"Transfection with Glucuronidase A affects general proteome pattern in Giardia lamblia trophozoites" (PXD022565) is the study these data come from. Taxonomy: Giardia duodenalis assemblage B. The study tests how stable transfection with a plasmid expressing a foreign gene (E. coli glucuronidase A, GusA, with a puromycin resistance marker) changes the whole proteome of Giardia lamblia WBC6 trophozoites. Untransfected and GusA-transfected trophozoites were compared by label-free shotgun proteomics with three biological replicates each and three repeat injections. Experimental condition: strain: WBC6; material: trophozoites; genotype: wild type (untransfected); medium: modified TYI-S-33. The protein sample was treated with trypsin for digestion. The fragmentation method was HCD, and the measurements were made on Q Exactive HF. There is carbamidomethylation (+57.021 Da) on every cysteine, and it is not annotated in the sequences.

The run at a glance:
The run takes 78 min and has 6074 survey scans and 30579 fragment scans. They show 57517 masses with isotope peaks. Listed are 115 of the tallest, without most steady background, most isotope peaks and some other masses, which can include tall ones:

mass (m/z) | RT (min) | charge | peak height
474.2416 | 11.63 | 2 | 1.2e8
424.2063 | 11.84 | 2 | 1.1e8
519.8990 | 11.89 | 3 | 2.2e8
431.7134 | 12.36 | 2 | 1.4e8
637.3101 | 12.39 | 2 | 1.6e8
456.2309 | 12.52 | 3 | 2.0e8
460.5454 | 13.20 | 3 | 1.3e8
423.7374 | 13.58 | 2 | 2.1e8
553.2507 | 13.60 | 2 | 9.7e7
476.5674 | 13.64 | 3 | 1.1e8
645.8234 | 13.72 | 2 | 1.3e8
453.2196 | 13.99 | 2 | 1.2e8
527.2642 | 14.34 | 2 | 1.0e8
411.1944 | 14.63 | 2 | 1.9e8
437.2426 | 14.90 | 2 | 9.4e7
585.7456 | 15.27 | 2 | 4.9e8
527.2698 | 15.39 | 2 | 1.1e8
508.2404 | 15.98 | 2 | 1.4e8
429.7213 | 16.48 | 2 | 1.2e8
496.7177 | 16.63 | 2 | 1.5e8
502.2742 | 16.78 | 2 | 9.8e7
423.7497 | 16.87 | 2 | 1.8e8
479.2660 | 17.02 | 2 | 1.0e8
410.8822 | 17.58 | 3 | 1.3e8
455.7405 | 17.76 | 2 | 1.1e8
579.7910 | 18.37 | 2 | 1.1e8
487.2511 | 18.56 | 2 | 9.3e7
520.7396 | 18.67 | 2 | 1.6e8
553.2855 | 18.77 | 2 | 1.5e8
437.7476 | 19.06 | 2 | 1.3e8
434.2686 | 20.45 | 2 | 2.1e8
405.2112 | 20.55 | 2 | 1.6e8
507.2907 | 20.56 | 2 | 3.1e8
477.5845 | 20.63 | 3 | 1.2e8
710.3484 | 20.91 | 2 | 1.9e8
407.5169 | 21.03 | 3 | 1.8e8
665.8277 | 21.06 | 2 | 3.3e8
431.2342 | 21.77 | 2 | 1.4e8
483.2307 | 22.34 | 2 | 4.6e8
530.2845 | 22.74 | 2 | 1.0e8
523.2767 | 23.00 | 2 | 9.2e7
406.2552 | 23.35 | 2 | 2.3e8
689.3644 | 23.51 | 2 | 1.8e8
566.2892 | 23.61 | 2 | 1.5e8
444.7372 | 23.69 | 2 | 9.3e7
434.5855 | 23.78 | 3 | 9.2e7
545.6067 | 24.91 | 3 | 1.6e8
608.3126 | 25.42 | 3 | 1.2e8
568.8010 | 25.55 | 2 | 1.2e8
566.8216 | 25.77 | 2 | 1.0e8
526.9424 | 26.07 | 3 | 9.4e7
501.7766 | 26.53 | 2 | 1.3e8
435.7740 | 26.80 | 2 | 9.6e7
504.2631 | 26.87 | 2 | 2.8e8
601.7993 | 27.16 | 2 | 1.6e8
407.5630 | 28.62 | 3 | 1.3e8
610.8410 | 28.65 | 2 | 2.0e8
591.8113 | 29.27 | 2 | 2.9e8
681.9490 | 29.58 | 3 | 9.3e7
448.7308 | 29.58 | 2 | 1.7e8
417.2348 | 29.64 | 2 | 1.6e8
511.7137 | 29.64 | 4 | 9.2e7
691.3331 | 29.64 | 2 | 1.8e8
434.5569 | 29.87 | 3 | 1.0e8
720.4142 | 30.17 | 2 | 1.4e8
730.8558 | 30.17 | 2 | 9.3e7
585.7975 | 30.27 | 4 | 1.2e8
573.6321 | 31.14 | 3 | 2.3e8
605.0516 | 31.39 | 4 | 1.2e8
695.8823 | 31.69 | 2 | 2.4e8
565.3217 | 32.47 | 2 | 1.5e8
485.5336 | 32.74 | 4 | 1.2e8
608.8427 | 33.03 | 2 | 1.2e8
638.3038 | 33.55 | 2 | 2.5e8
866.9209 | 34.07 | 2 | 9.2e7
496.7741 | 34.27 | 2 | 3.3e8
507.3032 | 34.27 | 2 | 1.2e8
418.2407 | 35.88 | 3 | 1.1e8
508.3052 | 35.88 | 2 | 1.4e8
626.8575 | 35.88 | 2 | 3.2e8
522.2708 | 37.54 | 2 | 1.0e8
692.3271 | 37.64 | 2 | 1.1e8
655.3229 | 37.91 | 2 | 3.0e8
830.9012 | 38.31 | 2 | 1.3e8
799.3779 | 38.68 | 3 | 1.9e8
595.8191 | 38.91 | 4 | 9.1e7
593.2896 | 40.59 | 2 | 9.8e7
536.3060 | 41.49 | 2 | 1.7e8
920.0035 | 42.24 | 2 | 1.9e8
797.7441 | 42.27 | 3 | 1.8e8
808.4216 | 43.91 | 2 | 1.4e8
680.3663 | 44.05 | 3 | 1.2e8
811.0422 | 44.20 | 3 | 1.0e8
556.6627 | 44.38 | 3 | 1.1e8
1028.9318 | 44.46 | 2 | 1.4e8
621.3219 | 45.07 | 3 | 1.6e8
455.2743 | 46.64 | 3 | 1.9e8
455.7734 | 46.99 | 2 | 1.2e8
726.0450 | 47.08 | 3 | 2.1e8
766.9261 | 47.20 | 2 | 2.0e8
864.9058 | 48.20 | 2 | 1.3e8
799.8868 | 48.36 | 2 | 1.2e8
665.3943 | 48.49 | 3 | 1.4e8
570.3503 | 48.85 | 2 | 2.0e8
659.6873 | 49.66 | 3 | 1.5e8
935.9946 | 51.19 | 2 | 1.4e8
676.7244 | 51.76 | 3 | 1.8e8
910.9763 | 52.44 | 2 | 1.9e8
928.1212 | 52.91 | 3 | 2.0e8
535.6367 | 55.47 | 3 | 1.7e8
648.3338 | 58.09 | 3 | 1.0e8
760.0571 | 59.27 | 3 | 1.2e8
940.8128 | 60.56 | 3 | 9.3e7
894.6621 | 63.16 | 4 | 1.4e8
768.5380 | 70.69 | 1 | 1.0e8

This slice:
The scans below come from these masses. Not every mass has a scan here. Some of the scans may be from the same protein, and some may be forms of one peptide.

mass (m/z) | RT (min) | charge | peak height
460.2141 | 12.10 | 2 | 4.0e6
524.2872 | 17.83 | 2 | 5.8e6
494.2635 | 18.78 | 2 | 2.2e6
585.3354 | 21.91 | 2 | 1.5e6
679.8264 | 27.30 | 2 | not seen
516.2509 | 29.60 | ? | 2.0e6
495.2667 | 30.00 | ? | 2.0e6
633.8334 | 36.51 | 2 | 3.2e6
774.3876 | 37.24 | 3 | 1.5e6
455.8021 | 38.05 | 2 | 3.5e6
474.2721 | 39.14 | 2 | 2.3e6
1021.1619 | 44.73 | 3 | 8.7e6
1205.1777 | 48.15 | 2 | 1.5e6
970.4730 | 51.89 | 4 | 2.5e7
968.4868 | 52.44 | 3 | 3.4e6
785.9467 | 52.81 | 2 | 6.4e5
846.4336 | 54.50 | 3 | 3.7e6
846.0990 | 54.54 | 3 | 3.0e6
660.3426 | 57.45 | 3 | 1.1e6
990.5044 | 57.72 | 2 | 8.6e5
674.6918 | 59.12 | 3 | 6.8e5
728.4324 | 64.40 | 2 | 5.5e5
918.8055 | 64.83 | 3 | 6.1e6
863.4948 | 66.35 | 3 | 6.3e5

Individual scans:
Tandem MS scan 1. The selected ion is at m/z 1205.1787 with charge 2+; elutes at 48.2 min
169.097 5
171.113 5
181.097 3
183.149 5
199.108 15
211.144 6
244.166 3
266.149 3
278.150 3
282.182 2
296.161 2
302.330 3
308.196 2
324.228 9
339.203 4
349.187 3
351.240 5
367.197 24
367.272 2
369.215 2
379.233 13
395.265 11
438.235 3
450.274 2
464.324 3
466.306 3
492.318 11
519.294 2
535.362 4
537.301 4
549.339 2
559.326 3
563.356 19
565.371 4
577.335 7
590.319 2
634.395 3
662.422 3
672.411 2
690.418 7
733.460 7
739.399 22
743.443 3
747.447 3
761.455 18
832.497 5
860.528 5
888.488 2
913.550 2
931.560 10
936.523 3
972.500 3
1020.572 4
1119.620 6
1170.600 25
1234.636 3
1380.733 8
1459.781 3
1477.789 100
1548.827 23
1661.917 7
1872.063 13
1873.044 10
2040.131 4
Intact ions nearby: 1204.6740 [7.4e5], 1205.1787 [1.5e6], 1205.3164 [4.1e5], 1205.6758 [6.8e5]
Candidates, best first:
* AVPTPAPIIAPPIPTGPVESATSPK as its M+1 isotope: fairly high, 90%
Matched peaks: 1477.789 = y15, 1170.600 = y12, 367.197 = int(PTPA), 1548.827 = y16, 739.399 = y15++, 563.356 = int(PAPIIA), 199.108 = int(PT), 379.233 = int(PAPI), 1872.063 = y19, 492.318 = int(PAPII), 395.265 = int(APII), 931.560 = b10, 324.228 = int(PII), 1380.733 = y14, 1661.917 = y17, 577.335 = int(PTPAPI), 1119.620 = y23++, 211.144 = int(PI), 183.149 = int(PI-CO), 171.113 = b2, 169.097 = int(PA), 860.528 = b9, 1020.572 = y21++, 2040.131 = y21, 537.301 = b6, 1459.781 = y15-H2O, 244.166 = y2, 266.149 = int(PAP), 936.523 = y19++, 972.500 = y10, 278.150 = int(PTP-H2O), 747.447 = b8, 181.097 = int(PT-H2O), 308.196 = int(PPI), 913.550 = b10-H2O, 369.215 = b4, 296.161 = int(PTP), 590.319 = y6, 282.182 = int(API), 519.294 = b6-H2O

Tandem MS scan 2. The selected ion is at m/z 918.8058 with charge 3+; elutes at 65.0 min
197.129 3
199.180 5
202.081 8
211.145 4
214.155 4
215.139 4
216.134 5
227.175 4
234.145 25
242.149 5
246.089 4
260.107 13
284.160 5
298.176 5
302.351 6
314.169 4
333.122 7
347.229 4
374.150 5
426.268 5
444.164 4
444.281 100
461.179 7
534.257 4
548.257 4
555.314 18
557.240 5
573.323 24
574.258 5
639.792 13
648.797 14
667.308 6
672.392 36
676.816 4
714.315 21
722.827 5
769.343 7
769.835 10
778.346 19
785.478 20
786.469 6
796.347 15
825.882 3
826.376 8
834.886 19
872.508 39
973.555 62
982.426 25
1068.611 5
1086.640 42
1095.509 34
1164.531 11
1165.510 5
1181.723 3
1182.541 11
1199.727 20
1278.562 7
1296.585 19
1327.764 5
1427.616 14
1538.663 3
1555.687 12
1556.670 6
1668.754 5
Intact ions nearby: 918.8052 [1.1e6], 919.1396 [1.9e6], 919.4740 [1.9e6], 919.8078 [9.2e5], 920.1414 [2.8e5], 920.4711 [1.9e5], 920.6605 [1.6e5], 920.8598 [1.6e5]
Candidates, best first:
* IAESEHEWLSNMQLLTSLVEPLSK: high, 99%
Matched peaks: 444.281 = y4, 973.555 = y9, 1086.640 = y10, 872.508 = y8, 672.392 = y6, 1095.509 = b9, 982.426 = b8, 234.145 = y2, 573.323 = y5, 714.315 = b12++, 785.478 = y7, 1199.727 = y11, 778.346 = b13++, 834.886 = b14++, 1296.585 = b11, 555.314 = y5-H2O, 796.347 = b7, 648.797 = b11++, 1427.616 = b12, 260.107 = int(MQ), 639.792 = b11-H2O++, 1555.687 = b13, 1164.531 = b10-H2O, 1182.541 = b10, 769.835 = b13-NH3++, 202.081 = int(SN), 826.376 = b14-NH3++, 461.179 = int(SNMQ), 333.122 = int(SNM), 769.343 = b13-H2O++, 667.308 = b6, 216.134 = y2-H2O, 298.176 = int(PLS), 1668.754 = b14, 199.180 = int(LL-CO), 374.150 = int(NMQ), 426.268 = y4-H2O, 242.149 = int(QL), 347.229 = y3, 215.139 = int(LT), 246.089 = int(NM), 214.155 = int(QL-CO), 211.145 = int(PL), 548.257 = b9++, 227.175 = int(LL), 314.169 = b3, 1538.663 = b13-NH3, 1181.723 = y11-H2O, 197.129 = int(LT-H2O), 825.882 = b14-H2O++

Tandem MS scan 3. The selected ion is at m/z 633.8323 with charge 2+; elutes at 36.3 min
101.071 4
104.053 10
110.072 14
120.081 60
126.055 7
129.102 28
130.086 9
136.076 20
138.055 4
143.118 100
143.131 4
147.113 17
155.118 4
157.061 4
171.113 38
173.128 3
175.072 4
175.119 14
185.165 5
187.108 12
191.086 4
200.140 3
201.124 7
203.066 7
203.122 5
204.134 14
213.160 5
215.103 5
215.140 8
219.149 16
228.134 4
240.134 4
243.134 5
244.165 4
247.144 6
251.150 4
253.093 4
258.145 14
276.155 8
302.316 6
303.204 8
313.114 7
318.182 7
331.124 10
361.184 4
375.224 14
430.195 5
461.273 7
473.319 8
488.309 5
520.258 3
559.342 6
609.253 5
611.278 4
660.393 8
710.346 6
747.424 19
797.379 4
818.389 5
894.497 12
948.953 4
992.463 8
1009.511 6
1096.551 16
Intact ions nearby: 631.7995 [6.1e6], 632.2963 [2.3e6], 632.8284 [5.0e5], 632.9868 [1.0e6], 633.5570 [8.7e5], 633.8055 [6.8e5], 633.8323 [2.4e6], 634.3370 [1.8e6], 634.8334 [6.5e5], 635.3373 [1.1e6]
Candidates, best first:
* GISDFSTAIVEK: high, 99%
Matched peaks: 143.118 = a2, 120.081 = immonium F, 171.113 = b2, 129.102 = y1-H2O, 747.424 = y7, 147.113 = y1, 1096.551 = y10, 258.145 = b3, 375.224 = y3, 894.497 = y8, 130.086 = y1-NH3, 276.155 = y2, 660.393 = y6, 201.124 = int(IS), 203.066 = int(SD), 559.342 = y5, 1009.511 = y9, 185.165 = int(IV-CO), 488.309 = y4, 213.160 = int(IV), 240.134 = b3-H2O, 175.072 = int(SD-CO), 173.128 = int(IS-CO)

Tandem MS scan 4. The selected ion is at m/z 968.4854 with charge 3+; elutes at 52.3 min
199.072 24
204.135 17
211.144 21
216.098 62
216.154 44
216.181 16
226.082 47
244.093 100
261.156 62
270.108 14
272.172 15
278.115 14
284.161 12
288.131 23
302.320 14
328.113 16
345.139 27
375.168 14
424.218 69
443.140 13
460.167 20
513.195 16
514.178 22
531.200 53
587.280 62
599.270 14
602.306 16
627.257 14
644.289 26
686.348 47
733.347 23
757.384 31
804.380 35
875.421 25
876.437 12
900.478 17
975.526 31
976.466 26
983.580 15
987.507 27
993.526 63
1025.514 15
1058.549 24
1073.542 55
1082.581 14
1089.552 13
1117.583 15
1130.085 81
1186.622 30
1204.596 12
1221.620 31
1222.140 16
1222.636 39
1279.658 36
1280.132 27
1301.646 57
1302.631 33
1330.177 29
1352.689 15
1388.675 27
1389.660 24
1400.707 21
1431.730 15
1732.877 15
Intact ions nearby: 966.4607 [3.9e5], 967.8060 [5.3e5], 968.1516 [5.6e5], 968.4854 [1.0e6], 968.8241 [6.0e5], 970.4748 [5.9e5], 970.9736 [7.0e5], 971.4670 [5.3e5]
Candidates, best first:
* NETDAILCPRPGFPLYASTIVYYGGK as its M+1 isotope: high, 99%
Matched peaks: 244.093 = b2, 1130.085 = y20++, 424.218 = y4, 993.526 = y18++, 261.156 = y3, 587.280 = y5, 216.098 = a2, 1073.542 = y19++, 531.200 = b5, 226.082 = b2-H2O, 686.348 = y6, 1222.636 = y22++ isotope, 1279.658 = y23++, 1221.620 = y11, 1186.622 = y21++, 1330.177 = y24++, 345.139 = b3, 987.507 = y9, 644.289 = b6, 1058.549 = y10, 514.178 = b5-NH3, 211.144 = int(PL), 460.167 = b4, 900.478 = y8, 204.135 = y2, 513.195 = b5-H2O, 1222.140 = y22++, 602.306 = y11-H2O++, 328.113 = b3-NH3, 1431.730 = y13, 1732.877 = y16, 278.115 = int(YGG), 627.257 = b6-NH3, 443.140 = b4-NH3, 1204.596 = y11-NH3

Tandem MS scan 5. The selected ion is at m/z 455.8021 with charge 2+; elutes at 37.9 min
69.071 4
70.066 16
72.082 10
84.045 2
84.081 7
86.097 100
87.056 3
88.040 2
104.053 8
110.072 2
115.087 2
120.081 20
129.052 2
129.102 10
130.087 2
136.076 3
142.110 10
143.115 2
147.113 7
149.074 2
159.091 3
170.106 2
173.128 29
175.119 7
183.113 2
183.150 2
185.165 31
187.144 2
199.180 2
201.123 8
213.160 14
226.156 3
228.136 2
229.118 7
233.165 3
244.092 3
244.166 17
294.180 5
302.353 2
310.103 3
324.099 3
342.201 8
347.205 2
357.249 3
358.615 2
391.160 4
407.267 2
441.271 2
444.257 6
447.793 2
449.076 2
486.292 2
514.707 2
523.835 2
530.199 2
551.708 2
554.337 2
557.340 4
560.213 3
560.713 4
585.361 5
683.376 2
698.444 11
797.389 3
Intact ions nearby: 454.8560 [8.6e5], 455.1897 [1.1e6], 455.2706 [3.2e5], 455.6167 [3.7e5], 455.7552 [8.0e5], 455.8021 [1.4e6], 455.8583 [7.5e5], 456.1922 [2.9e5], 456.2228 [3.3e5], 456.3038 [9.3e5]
Candidates, best first:
* IVIVELPK: high, 99%
From: ABC transporter family protein (QR46_0867, A0A132NYK0)
Matched peaks: 86.097 = immonium L/I, 185.165 = a2, 244.166 = y2, 70.066 = immonium P, 213.160 = b2, 698.444 = y6, 72.082 = immonium V, 129.102 = y1-H2O, 201.123 = int(VE-CO), 342.201 = int(IVE), 147.113 = y1, 229.118 = int(VE), 84.081 = immonium K-NH3, 585.361 = y5, 357.249 = y3, 226.156 = y2-H2O, 486.292 = y4, 84.045 = immonium E-H2O, 130.087 = y1-NH3, 441.271 = int(VIVE)

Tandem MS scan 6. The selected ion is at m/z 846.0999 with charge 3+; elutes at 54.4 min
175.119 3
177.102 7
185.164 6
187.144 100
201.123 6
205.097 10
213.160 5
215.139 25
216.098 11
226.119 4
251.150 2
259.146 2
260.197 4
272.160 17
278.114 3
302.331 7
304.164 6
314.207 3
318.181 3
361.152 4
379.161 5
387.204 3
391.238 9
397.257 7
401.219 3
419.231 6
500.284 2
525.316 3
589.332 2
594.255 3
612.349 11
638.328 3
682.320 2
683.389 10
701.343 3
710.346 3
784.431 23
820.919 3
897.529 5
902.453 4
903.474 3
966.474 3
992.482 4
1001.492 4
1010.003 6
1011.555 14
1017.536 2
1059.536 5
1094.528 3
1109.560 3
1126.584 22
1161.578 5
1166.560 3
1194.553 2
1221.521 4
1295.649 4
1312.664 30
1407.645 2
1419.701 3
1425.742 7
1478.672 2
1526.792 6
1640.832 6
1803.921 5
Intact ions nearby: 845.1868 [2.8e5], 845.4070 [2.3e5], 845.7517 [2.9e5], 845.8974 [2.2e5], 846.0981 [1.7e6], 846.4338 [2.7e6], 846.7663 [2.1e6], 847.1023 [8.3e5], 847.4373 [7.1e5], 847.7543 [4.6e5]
Candidates, best first:
* TIGFVSQYNTLWDNLTASQHIK: high, 99%
From: ABC transporter family protein (QR46_0867, A0A132NYK0)
Matched peaks: 187.144 = a2, 1312.664 = y11, 215.139 = b2, 784.431 = y7, 1126.584 = y10, 272.160 = b3, 1011.555 = y9, 612.349 = y5, 216.098 = int(SQ), 683.389 = y6, 205.097 = int(GF), 397.257 = y3, 1425.742 = y12, 177.102 = int(GF-CO), 1010.003 = y17++, 304.164 = int(GFV), 419.231 = b4, 1640.832 = y14, 1526.792 = y13, 379.161 = int(SQY), 897.529 = y8, 1161.578 = y20++, 1059.536 = y18++, 1803.921 = y15, 992.482 = b9-H2O, 1295.649 = y11-NH3, 260.197 = y2, 1001.492 = y17-NH3++, 902.453 = y15++, 361.152 = int(SQY-H2O), 1109.560 = y10-NH3, 401.219 = b4-H2O, 278.114 = int(YN), 525.316 = y4, 820.919 = y14++, 1094.528 = b10-NH3, 318.181 = int(IGF), 966.474 = y16++, 251.150 = int(HI), 500.284 = b5-H2O

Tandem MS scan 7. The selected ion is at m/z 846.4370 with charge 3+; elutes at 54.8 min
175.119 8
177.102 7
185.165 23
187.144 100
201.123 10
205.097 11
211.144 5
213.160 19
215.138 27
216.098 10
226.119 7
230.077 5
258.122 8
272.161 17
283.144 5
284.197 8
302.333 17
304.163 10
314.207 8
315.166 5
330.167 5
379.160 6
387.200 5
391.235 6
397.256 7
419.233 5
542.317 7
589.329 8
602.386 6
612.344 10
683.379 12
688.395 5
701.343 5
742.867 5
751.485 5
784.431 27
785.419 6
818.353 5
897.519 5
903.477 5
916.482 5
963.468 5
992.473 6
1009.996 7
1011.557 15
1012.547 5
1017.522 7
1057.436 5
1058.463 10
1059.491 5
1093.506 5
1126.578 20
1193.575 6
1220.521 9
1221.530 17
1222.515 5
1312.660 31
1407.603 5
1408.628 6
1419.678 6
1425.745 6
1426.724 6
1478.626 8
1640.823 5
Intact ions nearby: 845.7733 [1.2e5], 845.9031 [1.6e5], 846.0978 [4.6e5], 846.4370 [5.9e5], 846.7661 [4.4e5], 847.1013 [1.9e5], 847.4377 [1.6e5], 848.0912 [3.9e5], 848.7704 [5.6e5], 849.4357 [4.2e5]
Candidates, best first:
* TIGFVSQYNTLWDNLTASQHIK as its M+1 isotope: high, 99%
From: ABC transporter family protein (QR46_0867, A0A132NYK0)
Matched peaks: 187.144 = a2, 1312.660 = y11, 784.431 = y7, 215.138 = b2, 1126.578 = y10, 272.161 = b3, 1011.557 = y9, 683.379 = y6, 205.097 = int(GF), 216.098 = int(SQ), 612.344 = y5, 304.163 = int(GFV), 397.256 = y3, 1009.996 = y17++, 177.102 = int(GF-CO), 992.473 = b9-H2O, 1425.745 = y12, 391.235 = a4, 379.160 = int(SQY), 1640.823 = y14, 897.519 = y8, 315.166 = int(VSQ), 230.077 = int(DN), 419.233 = b4

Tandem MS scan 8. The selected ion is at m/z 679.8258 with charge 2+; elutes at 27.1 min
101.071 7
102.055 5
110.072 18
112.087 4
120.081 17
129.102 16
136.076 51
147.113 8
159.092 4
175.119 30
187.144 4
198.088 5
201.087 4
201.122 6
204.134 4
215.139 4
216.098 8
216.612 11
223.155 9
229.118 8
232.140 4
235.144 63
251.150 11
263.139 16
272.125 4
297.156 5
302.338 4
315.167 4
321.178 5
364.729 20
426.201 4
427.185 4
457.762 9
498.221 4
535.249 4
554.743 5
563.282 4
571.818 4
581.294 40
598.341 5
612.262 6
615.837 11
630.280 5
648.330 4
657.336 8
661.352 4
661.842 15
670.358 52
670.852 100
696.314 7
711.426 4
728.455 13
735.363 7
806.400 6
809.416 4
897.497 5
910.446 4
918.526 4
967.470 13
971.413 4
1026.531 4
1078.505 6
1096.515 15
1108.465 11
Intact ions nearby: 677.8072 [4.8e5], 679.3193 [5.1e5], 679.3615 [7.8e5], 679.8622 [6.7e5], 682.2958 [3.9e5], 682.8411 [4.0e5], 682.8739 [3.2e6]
Candidates, best first:
* YVEGTLDPYSSK: high, 99%
From: Uncharacterized protein (QR46_1960, A0A132NVD7)
Matched peaks: 235.144 = a2, 136.076 = immonium Y, 581.294 = y5, 263.139 = b2, 129.102 = y1-H2O, 1096.515 = y10, 967.470 = y9, 147.113 = y1, 696.314 = y6, 1078.505 = y10-H2O, 321.178 = y3, 102.055 = immonium E, 910.446 = y8, 809.416 = y7, 563.282 = y5-H2O
Likely also present: SSTEFASISTDGR, charge 2, m/z 679.32; its peaks: 175.119 = y1, 232.140 = y2, 535.249 = y5, 648.330 = y6, 735.363 = y7, 806.400 = y8

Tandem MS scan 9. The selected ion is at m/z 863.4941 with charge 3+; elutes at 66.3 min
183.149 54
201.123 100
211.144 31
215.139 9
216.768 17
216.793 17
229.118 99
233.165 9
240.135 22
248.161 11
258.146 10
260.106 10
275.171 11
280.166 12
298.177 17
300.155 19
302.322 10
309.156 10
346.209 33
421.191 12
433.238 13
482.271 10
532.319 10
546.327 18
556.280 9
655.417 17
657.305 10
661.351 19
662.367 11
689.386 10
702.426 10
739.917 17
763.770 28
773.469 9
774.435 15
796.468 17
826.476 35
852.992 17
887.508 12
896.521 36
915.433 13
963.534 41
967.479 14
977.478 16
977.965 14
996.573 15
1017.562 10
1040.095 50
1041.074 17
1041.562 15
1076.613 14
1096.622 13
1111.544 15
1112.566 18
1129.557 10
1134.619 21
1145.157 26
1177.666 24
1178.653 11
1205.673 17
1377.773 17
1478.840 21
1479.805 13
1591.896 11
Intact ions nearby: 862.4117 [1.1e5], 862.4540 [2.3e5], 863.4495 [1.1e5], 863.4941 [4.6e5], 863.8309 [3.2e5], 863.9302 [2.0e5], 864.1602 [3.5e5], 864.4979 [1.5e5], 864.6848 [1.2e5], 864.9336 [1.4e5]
Candidates, best first:
* DLAPLSSLSLLTSLTIHGNPLVAQK: high, 99%
Matched peaks: 201.123 = a2, 229.118 = b2, 183.149 = int(PL-CO), 1040.095 = y20++, 963.534 = y9, 896.521 = y17++, 826.476 = y8, 346.209 = y3, 211.144 = int(PL), 763.770 = y22+++, 1145.157 = y22++, 1177.666 = y11, 1478.840 = y14, 300.155 = b3, 655.417 = y6, 298.177 = int(PLS), 739.917 = y14++, 796.468 = y15++, 852.992 = y16++, 1377.773 = y13, 996.573 = y19++, 1076.613 = y10, 1096.622 = y21++, 887.508 = y17-H2O++, 280.166 = int(PLS-H2O), 1591.896 = y15, 275.171 = y2, 689.386 = y13++, 482.271 = y9++, 258.146 = y2-NH3, 215.139 = int(LT)

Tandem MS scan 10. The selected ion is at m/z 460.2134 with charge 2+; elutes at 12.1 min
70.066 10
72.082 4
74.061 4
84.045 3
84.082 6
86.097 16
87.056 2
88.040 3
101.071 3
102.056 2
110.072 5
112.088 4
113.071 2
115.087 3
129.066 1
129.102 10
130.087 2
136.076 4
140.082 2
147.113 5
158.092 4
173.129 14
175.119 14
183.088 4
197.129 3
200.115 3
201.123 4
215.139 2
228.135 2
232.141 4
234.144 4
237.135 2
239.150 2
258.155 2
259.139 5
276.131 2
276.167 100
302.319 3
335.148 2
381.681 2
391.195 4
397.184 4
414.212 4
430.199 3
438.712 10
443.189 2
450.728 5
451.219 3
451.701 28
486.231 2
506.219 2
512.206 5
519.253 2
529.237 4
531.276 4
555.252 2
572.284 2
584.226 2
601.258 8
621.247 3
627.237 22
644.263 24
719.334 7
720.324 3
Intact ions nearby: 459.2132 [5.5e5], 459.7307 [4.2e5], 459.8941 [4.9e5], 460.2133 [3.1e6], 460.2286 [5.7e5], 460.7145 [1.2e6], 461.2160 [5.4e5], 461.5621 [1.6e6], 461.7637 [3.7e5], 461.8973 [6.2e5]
Candidates, best first:
* AGREDDTR: high, 99%
From: Sulfatase (QR46_1488, A0A132NWT2)
Matched peaks: 276.167 = y2, 451.701 = parent-NH3++, 644.263 = b6, 627.237 = b6-NH3, 175.119 = y1, 512.206 = b5-NH3, 259.139 = y2-NH3, 158.092 = y1-NH3, 529.237 = b5, 391.195 = y3, 112.088 = immonium R-NH3, 414.212 = b4, 397.184 = b4-NH3, 74.061 = immonium T, 84.045 = immonium E-H2O, 101.071 = a2, 88.040 = immonium D, 506.219 = y4, 102.056 = immonium E, 258.155 = y2-H2O, 129.066 = b2

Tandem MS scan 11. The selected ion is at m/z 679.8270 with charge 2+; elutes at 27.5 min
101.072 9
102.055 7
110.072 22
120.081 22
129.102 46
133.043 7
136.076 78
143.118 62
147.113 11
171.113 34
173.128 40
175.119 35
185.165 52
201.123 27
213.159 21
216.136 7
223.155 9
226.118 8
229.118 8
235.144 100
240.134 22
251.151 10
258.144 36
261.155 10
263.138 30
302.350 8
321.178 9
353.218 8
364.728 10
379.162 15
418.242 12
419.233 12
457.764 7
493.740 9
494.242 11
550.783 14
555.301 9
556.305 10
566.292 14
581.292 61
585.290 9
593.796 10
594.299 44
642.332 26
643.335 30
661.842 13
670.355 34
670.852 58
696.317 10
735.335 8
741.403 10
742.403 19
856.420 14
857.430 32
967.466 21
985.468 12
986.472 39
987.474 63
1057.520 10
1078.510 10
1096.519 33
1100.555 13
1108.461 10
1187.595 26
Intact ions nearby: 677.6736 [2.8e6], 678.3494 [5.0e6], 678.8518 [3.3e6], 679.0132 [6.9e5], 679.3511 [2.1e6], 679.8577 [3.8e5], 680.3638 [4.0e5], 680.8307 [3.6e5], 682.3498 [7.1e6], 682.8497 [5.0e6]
The same precursor as scan 8 and at about the same time. Recurring here: that scan's b2, y1, y3, y5, y6, y9 and y10.
Candidates, best first:
* YVEGTLDPYSSK: high, 99%
From: Uncharacterized protein (QR46_1960, A0A132NVD7)
Matched peaks: 235.144 = a2, 136.076 = immonium Y, 581.292 = y5, 129.102 = y1-H2O, 1096.519 = y10, 263.138 = b2, 967.466 = y9, 147.113 = y1, 1078.510 = y10-H2O, 696.317 = y6, 321.178 = y3, 102.055 = immonium E, 216.136 = y2-H2O
Likely also present: GISIEDVSHTAAR, charge 2, m/z 678.35; its peaks: 171.113 = b2, 175.119 = y1, 258.144 = b3, 418.242 = y4, 555.301 = y5, 642.332 = y6, 741.403 = y7, 856.420 = y8, 985.468 = y9

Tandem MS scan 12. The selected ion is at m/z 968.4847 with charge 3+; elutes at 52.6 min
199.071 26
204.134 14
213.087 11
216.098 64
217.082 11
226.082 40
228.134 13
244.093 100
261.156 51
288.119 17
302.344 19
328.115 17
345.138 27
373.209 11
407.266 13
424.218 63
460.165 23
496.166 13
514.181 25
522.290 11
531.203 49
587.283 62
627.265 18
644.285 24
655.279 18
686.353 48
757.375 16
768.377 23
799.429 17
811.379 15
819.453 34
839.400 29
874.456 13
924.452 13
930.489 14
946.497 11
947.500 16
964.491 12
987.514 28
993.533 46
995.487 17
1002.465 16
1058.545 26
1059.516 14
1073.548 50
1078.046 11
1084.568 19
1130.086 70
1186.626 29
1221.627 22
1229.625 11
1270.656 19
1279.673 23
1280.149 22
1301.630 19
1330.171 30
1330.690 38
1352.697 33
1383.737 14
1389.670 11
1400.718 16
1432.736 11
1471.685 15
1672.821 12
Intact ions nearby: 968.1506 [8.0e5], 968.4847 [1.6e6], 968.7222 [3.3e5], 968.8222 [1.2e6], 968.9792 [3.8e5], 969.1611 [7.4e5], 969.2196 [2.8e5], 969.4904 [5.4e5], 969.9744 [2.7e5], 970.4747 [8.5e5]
Candidates, best first:
* NETDAILCPRPGFPLYASTIVYYGGK as its M+1 isotope: high, 99%
Matched peaks: 244.093 = b2, 1130.086 = y20++, 216.098 = a2, 424.218 = y4, 587.283 = y5, 261.156 = y3, 1073.548 = y19++, 531.203 = b5, 686.353 = y6, 993.533 = y18++, 226.082 = b2-H2O, 1330.171 = y24++, 1186.626 = y21++, 987.514 = y9, 345.138 = b3, 199.071 = int(TD-H2O), 1058.545 = y10, 514.181 = b5-NH3, 644.285 = b6, 460.165 = b4, 1279.673 = y23++, 1221.627 = y11, 1270.656 = y23-H2O++, 627.265 = b6-NH3, 288.119 = int(TDA), 799.429 = y7, 328.115 = b3-NH3, 757.375 = b7, 1471.685 = b13, 204.134 = y2, 217.082 = int(TD), 373.209 = int(ASTI)

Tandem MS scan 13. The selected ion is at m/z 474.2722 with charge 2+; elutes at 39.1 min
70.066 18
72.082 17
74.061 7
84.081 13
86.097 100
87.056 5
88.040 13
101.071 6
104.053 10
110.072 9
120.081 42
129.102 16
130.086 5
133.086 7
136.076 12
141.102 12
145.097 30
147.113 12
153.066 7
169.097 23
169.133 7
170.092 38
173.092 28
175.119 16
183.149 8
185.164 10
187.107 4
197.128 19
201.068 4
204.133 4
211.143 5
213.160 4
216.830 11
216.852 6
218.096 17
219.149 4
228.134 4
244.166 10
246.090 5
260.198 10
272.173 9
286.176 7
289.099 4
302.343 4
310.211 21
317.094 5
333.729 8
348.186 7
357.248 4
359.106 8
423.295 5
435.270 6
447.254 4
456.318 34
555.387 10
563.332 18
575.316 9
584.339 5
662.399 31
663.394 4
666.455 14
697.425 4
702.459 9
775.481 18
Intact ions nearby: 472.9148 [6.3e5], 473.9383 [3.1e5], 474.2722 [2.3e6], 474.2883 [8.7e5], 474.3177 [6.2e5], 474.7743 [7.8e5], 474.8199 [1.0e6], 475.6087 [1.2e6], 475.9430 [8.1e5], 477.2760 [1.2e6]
Candidates, best first:
* NMFVPVIK: high, 99%
From: ABC transporter family protein (QR46_0867, A0A132NYK0)
Matched peaks: 86.097 = immonium L/I, 120.081 = immonium F, 456.318 = y4, 310.211 = int(PVI), 70.066 = immonium P, 72.082 = immonium V, 218.096 = a2, 129.102 = y1-H2O, 84.081 = immonium K-NH3, 147.113 = y1, 555.387 = y5, 260.198 = y2, 104.053 = immonium M, 702.459 = y6, 130.086 = y1-NH3, 87.056 = a1, 246.090 = b2

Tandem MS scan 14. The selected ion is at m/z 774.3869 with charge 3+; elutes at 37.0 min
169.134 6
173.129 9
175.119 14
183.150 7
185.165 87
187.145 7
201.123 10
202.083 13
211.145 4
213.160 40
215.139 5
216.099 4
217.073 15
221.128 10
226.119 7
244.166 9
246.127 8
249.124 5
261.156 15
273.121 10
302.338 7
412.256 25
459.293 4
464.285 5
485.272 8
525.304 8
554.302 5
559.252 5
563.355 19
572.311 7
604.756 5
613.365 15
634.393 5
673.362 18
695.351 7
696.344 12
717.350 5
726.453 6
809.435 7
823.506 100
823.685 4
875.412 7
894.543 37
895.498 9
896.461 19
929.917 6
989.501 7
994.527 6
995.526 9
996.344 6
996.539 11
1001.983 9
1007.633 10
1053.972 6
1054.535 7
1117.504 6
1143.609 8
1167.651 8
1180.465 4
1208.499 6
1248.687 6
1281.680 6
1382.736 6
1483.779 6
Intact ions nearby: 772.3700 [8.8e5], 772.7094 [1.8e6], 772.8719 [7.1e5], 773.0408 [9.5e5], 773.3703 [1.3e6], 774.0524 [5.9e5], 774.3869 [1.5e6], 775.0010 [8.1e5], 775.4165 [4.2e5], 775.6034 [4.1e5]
Candidates, best first: none found

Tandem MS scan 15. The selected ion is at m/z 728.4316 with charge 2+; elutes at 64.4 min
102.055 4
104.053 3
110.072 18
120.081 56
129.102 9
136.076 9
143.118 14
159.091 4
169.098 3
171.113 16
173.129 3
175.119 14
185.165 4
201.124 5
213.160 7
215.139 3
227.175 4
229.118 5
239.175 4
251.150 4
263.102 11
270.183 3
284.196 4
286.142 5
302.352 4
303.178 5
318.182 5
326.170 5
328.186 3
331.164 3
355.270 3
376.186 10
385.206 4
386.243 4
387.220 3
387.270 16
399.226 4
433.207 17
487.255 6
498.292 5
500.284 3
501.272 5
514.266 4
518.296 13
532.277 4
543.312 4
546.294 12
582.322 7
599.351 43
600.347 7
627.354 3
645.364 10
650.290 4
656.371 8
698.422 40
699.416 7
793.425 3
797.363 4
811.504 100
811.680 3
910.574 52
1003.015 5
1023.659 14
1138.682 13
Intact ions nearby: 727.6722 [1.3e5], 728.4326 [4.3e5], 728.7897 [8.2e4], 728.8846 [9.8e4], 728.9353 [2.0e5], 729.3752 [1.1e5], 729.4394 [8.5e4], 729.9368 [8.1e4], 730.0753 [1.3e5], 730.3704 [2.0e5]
Candidates, best first:
* GLFDLVIVPDLVR: high, 99%
From: Uncharacterized protein (QR46_1960, A0A132NVD7)
Matched peaks: 811.504 = y7, 120.081 = immonium F, 910.574 = y8, 599.351 = y5, 698.422 = y6, 433.207 = b4, 387.270 = y3, 171.113 = b2, 1023.659 = y9, 143.118 = a2, 175.119 = y1, 1138.682 = y10, 518.296 = a5, 546.294 = b5, 263.102 = int(FD), 376.186 = int(LFD), 645.364 = b6, 582.322 = y5-NH3, 213.160 = int(LV), 201.124 = int(DL-CO), 229.118 = int(DL), 326.170 = int(PDL), 318.182 = b3, 185.165 = int(LV-CO), 627.354 = b6-H2O, 328.186 = int(DLV)

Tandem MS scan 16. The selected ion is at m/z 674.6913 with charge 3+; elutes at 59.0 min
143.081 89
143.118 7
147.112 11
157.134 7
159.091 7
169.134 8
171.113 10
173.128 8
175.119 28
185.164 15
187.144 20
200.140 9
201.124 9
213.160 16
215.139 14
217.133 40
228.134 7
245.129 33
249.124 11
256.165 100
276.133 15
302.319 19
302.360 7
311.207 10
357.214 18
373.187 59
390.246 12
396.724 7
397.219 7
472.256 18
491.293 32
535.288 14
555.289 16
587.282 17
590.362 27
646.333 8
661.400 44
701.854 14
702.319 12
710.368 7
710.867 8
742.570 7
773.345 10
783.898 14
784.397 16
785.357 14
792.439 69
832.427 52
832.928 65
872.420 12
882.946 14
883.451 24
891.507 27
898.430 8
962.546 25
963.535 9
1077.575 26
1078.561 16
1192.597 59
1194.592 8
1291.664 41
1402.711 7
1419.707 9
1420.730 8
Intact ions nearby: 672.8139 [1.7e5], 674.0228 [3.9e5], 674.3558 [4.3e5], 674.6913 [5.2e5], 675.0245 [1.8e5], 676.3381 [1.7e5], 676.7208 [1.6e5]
Candidates, best first: unidentified

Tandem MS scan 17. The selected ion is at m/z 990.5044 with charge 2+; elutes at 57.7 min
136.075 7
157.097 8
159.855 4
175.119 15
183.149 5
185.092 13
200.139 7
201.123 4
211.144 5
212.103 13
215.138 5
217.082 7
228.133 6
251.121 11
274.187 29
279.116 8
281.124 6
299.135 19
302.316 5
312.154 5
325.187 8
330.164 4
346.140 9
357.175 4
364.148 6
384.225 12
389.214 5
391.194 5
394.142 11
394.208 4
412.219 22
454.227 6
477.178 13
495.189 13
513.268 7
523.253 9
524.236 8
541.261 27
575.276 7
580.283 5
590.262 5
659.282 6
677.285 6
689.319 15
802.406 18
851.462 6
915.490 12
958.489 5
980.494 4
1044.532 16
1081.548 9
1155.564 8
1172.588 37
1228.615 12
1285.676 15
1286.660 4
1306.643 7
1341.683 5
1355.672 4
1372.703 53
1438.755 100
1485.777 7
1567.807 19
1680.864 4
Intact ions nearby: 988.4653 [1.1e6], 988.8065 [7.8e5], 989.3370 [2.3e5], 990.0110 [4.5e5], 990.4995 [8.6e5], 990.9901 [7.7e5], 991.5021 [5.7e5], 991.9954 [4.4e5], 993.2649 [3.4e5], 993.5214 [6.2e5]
Candidates, best first:
* SPNLEPIFTEYALLSER as its M+1 isotope: fairly high, 90%
From: ABC transporter family protein (QR46_0867, A0A132NYK0)
Matched peaks: 1438.755 = y12, 541.261 = b5, 412.219 = b4, 1567.807 = y13, 299.135 = b3, 175.119 = y1, 212.103 = int(PN), 185.092 = b2, 384.225 = a4, 1228.615 = y10, 523.253 = b5-H2O, 1081.548 = y9, 346.140 = int(EYA-H2O), 325.187 = int(PNL), 524.236 = b5-NH3, 157.097 = a2, 513.268 = a5, 136.075 = immonium Y, 217.082 = int(SE), 200.139 = int(NL-CO), 454.227 = int(PNLE), 851.462 = y7, 228.133 = int(NL), 364.148 = int(EYA), 281.124 = b3-H2O, 391.194 = y3, 1341.683 = y11, 183.149 = int(PI-CO), 211.144 = int(PI), 312.154 = int(LSE-H2O), 980.494 = y8, 357.175 = int(NLE), 201.123 = int(LS), 394.208 = b4-H2O, 1680.864 = y14, 330.164 = int(LSE)

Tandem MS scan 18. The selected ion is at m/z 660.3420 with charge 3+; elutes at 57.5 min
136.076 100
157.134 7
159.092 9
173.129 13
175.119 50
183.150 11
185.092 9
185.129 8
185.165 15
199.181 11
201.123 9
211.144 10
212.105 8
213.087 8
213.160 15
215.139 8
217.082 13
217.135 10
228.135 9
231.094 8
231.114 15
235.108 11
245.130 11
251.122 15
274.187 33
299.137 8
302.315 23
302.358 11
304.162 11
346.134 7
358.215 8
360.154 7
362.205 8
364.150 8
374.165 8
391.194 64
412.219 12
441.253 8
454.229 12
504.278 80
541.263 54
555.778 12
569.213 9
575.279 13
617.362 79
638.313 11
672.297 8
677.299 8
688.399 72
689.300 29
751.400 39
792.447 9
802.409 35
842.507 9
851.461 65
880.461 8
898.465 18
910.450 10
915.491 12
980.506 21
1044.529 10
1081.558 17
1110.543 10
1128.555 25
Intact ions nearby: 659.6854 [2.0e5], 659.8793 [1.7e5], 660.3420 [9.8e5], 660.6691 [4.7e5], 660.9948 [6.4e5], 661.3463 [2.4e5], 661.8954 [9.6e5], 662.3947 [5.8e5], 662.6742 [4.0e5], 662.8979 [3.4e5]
Candidates, best first:
* SPNLEPIFTEYALLSER: high, 99%
From: ABC transporter family protein (QR46_0867, A0A132NYK0)
Matched peaks: 136.076 = immonium Y, 504.278 = y4, 617.362 = y5, 688.399 = y6, 851.461 = y7, 391.194 = y3, 541.263 = b5, 175.119 = y1, 751.400 = b7, 1128.555 = b10, 980.506 = y8, 898.465 = b8, 1081.558 = y9, 173.129 = int(LS-CO), 217.082 = int(SE), 454.229 = int(PNLE), 412.219 = b4, 183.150 = int(PI-CO), 638.313 = b6, 304.162 = y2, 235.108 = int(YA), 211.144 = int(PI), 1110.543 = b10-H2O, 228.135 = int(NL), 185.092 = b2, 201.123 = int(LS), 185.129 = int(AL), 358.215 = int(PIF), 362.205 = int(IFT), 299.137 = b3, 364.150 = int(EYA), 212.105 = int(PN), 880.461 = b8-H2O, 374.165 = y3-NH3, 157.134 = int(AL-CO)

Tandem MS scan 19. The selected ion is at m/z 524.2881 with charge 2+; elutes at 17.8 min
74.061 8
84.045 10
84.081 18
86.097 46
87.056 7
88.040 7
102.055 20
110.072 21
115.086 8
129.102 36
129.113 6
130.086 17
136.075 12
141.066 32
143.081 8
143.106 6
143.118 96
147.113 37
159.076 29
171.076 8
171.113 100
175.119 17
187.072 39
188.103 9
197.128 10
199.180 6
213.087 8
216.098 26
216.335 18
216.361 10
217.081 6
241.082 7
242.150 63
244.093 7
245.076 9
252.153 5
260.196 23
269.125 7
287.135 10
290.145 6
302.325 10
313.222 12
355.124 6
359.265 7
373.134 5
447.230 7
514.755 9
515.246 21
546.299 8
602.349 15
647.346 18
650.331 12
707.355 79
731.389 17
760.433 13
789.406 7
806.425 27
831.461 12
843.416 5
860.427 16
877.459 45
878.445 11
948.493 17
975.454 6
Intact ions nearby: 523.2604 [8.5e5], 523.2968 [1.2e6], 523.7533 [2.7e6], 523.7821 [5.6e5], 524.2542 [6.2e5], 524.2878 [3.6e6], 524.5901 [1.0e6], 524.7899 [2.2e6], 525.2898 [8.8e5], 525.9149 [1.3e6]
Candidates, best first:
* VAAVGSSSELK: high, 99%
From: ABC transporter family protein (QR46_0867, A0A132NYK0)
Matched peaks: 171.113 = b2, 143.118 = a2, 707.355 = y7, 242.150 = b3, 86.097 = immonium L/I, 877.459 = y9, 147.113 = y1, 129.102 = y1-H2O, 806.425 = y8, 260.196 = y2, 102.055 = immonium E, 84.081 = immonium K-NH3, 130.086 = y1-NH3, 948.493 = y10, 860.427 = y9-NH3, 650.331 = y6, 84.045 = immonium E-H2O, 115.086 = int(AA-CO), 143.081 = int(AA), 217.081 = int(SE)
Likely also present: ADEENEVLK, charge 2, m/z 523.75; its peaks: 187.072 = b2, 359.265 = y3, 602.349 = y5, 731.389 = y6, 975.454 = y8

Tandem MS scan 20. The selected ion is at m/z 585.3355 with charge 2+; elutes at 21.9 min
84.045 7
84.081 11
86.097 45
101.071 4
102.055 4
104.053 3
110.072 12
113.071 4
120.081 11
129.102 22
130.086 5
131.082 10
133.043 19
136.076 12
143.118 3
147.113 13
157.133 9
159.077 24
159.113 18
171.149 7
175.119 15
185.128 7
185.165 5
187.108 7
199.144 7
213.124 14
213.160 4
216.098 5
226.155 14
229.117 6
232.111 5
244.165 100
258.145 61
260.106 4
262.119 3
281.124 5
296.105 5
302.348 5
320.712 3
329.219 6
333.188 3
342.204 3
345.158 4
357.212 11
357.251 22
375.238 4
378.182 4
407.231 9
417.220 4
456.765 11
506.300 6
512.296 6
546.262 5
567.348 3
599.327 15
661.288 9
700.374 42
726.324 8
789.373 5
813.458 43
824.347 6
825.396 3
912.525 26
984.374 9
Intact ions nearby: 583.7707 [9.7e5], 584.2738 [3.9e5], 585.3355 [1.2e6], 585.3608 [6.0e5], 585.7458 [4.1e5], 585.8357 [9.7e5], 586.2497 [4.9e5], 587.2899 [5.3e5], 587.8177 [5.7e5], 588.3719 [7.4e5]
Candidates, best first:
* SAVVLTSHSIR: high, 99%
From: ABC transporter family protein (QR46_0867, A0A132NYK0)
Matched peaks: 258.145 = b3, 86.097 = immonium L/I, 813.458 = y7, 700.374 = y6, 912.525 = y8, 159.077 = b2, 175.119 = y1, 599.327 = y5, 110.072 = immonium H, 456.765 = y8++, 357.212 = b4, 131.082 = a2, 407.231 = y7++, 171.149 = int(VV-CO), 199.144 = int(VV), 506.300 = y9++, 512.296 = y4, 329.219 = a4, 185.165 = int(VL-CO), 375.238 = y3, 213.160 = int(VL)
Likely also present: LACVNAYCAK, charge 2, m/z 585.27; its peaks: 147.113 = y1, 185.128 = b2, 345.158 = b3, 378.182 = y3, 726.324 = y6, 825.396 = y7

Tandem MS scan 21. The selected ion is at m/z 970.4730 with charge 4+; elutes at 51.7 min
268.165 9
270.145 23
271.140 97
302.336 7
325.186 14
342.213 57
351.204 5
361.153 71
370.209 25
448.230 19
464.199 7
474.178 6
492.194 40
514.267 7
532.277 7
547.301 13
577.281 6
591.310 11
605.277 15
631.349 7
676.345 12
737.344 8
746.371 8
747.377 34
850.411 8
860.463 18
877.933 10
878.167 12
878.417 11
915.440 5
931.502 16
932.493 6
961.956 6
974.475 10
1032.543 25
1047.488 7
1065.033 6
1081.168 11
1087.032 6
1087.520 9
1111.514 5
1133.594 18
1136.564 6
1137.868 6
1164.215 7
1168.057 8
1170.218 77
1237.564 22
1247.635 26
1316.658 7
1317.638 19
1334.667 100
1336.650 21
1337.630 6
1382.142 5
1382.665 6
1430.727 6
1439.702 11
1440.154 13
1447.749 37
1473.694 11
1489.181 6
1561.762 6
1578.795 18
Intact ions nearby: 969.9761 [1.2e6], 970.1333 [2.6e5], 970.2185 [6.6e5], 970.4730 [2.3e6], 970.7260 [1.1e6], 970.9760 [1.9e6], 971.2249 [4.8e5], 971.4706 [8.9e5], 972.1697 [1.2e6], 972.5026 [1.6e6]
Candidates, best first: no confident match
Several fragments fit a peptide of similar m/z: SCLMISNTTAIAEVWSR, charge 2, m/z 969.98; its peaks: 361.153 = b3, 448.230 = y3, 492.194 = b4, 547.301 = y4, 605.277 = b5, 676.345 = y5, 747.377 = y6, 860.463 = y7, 931.502 = y8, 1032.543 = y9, 1133.594 = y10, 1247.635 = y11, 1334.667 = y12, 1447.749 = y13, 1578.795 = y14

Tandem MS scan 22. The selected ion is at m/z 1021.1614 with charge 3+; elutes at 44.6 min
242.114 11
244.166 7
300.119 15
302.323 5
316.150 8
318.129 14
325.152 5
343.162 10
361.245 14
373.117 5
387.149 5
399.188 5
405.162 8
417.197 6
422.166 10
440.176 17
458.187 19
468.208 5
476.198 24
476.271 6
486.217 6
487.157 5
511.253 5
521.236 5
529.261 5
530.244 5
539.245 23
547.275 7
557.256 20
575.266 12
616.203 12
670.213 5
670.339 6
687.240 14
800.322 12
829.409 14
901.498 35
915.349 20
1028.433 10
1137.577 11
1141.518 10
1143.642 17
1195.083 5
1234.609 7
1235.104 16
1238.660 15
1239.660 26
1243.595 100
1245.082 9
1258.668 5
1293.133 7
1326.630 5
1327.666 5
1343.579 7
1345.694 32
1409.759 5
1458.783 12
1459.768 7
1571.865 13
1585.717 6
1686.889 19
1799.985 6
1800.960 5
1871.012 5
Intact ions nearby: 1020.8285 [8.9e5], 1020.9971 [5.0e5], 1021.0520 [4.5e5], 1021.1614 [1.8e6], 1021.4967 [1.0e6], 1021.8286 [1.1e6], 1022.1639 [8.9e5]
Candidates, best first:
* ASTTDVPDCNEAIDLISDNKPNTLDTLK as its M+1 isotope: high, 99%
Matched peaks: 1243.595 = y22++, 901.498 = y8, 1345.694 = y12, 476.198 = b5, 557.256 = b6-H2O, 1686.889 = y15, 458.187 = b5-H2O, 1143.642 = y10, 1235.104 = y22-NH3++, 300.119 = int(TTD-H2O), 361.245 = y3, 318.129 = int(TTD), 687.240 = int(PDCNEA), 1571.865 = y14, 1458.783 = y13, 575.266 = b6, 616.203 = int(PDCNE), 1137.577 = y20++, 242.114 = b3-H2O, 343.162 = b4-H2O, 405.162 = int(STTD), 316.150 = int(TDV), 1234.609 = y22-H2O++, 547.275 = a6, 1293.133 = y23++, 1799.985 = y16, 417.197 = int(TTDV), 476.271 = y4, 1871.012 = y17, 373.117 = int(PDC), 1258.668 = y11, 1195.083 = y21++

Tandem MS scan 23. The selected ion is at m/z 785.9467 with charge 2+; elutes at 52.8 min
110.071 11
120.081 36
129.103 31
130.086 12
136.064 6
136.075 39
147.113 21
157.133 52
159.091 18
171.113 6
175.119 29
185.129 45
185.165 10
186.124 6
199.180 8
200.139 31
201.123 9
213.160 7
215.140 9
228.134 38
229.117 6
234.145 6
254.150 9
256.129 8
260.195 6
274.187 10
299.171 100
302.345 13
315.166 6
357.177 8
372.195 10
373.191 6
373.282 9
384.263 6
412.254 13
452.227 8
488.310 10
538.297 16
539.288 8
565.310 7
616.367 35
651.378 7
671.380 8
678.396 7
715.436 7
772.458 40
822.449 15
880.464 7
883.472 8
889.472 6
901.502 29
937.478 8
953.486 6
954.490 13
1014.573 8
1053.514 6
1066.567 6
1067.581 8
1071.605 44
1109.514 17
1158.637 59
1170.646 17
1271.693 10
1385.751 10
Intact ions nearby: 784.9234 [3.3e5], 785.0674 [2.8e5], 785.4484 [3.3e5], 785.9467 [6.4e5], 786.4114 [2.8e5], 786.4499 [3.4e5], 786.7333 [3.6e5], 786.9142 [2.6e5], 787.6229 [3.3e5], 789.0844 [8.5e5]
Candidates, best first:
* AINLSGLEGVGADLIK as its M+1 isotope: high, 99%
Matched peaks: 299.171 = b3, 1158.637 = y12, 157.133 = a2, 185.129 = b2, 1071.605 = y11, 772.458 = y8, 228.134 = int(IN), 616.367 = y6, 129.103 = y1-H2O, 200.139 = int(IN-CO), 901.502 = y9, 147.113 = y1, 538.297 = b6-H2O, 412.254 = b4, 130.086 = y1-NH3, 488.310 = y4, 1385.751 = y14, 373.282 = y3, 201.123 = int(LS), 357.177 = int(GLEG), 1014.573 = y10, 539.288 = b6-NH3, 651.378 = b7-H2O, 715.436 = y7, 384.263 = a4, 260.195 = y2, 315.166 = int(NLS), 229.117 = int(DL), 171.113 = int(GL)

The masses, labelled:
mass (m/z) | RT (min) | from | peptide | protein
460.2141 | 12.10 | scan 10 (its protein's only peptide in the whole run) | AGREDDTR | Sulfatase (A0A132NWT2) (rests on one peptide)
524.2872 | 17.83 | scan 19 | VAAVGSSSELK | ABC transporter family protein (A0A132NYK0)
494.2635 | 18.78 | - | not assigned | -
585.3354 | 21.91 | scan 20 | SAVVLTSHSIR | ABC transporter family protein (A0A132NYK0)
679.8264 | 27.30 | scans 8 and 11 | YVEGTLDPYSSK | Uncharacterized protein (A0A132NVD7)
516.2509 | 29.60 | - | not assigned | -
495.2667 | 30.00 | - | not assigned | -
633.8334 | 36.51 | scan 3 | GISDFSTAIVEK | -
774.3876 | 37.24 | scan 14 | not assigned | -
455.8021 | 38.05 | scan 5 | IVIVELPK | ABC transporter family protein (A0A132NYK0)
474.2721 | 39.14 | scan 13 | NMFVPVIK | ABC transporter family protein (A0A132NYK0)
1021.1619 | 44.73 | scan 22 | ASTTDVPDCNEAIDLISDNKPNTLDTLK as its M+1 isotope | -
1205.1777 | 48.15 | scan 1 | AVPTPAPIIAPPIPTGPVESATSPK as its M+1 isotope | -
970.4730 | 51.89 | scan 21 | not assigned | -
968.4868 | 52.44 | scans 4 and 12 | NETDAILCPRPGFPLYASTIVYYGGK as its M+1 isotope | -
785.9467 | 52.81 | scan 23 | AINLSGLEGVGADLIK as its M+1 isotope | -
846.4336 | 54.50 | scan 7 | TIGFVSQYNTLWDNLTASQHIK as its M+1 isotope | ABC transporter family protein (A0A132NYK0)
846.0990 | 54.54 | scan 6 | TIGFVSQYNTLWDNLTASQHIK | ABC transporter family protein (A0A132NYK0)
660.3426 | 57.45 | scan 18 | SPNLEPIFTEYALLSER | ABC transporter family protein (A0A132NYK0)
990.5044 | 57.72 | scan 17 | SPNLEPIFTEYALLSER as its M+1 isotope | ABC transporter family protein (A0A132NYK0)
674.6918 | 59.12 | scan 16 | not assigned | -
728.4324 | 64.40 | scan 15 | GLFDLVIVPDLVR | Uncharacterized protein (A0A132NVD7)
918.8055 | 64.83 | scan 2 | IAESEHEWLSNMQLLTSLVEPLSK | -
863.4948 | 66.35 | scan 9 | DLAPLSSLSLLTSLTIHGNPLVAQK | -

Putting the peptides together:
- Scans 5, 6, 7, 13, 17, 18, 19 and 20: 6 peptides of ABC transporter family protein (QR46_0867, A0A132NYK0). These scans cover residues 216-223, 686-707, 792-802, 819-829, 899-906 and 932-948 of its 957 residues.
- Scans 8, 11 and 15: 2 peptides of Uncharacterized protein (QR46_1960, A0A132NVD7). These scans cover residues 91-102 and 478-490 of its 562 residues.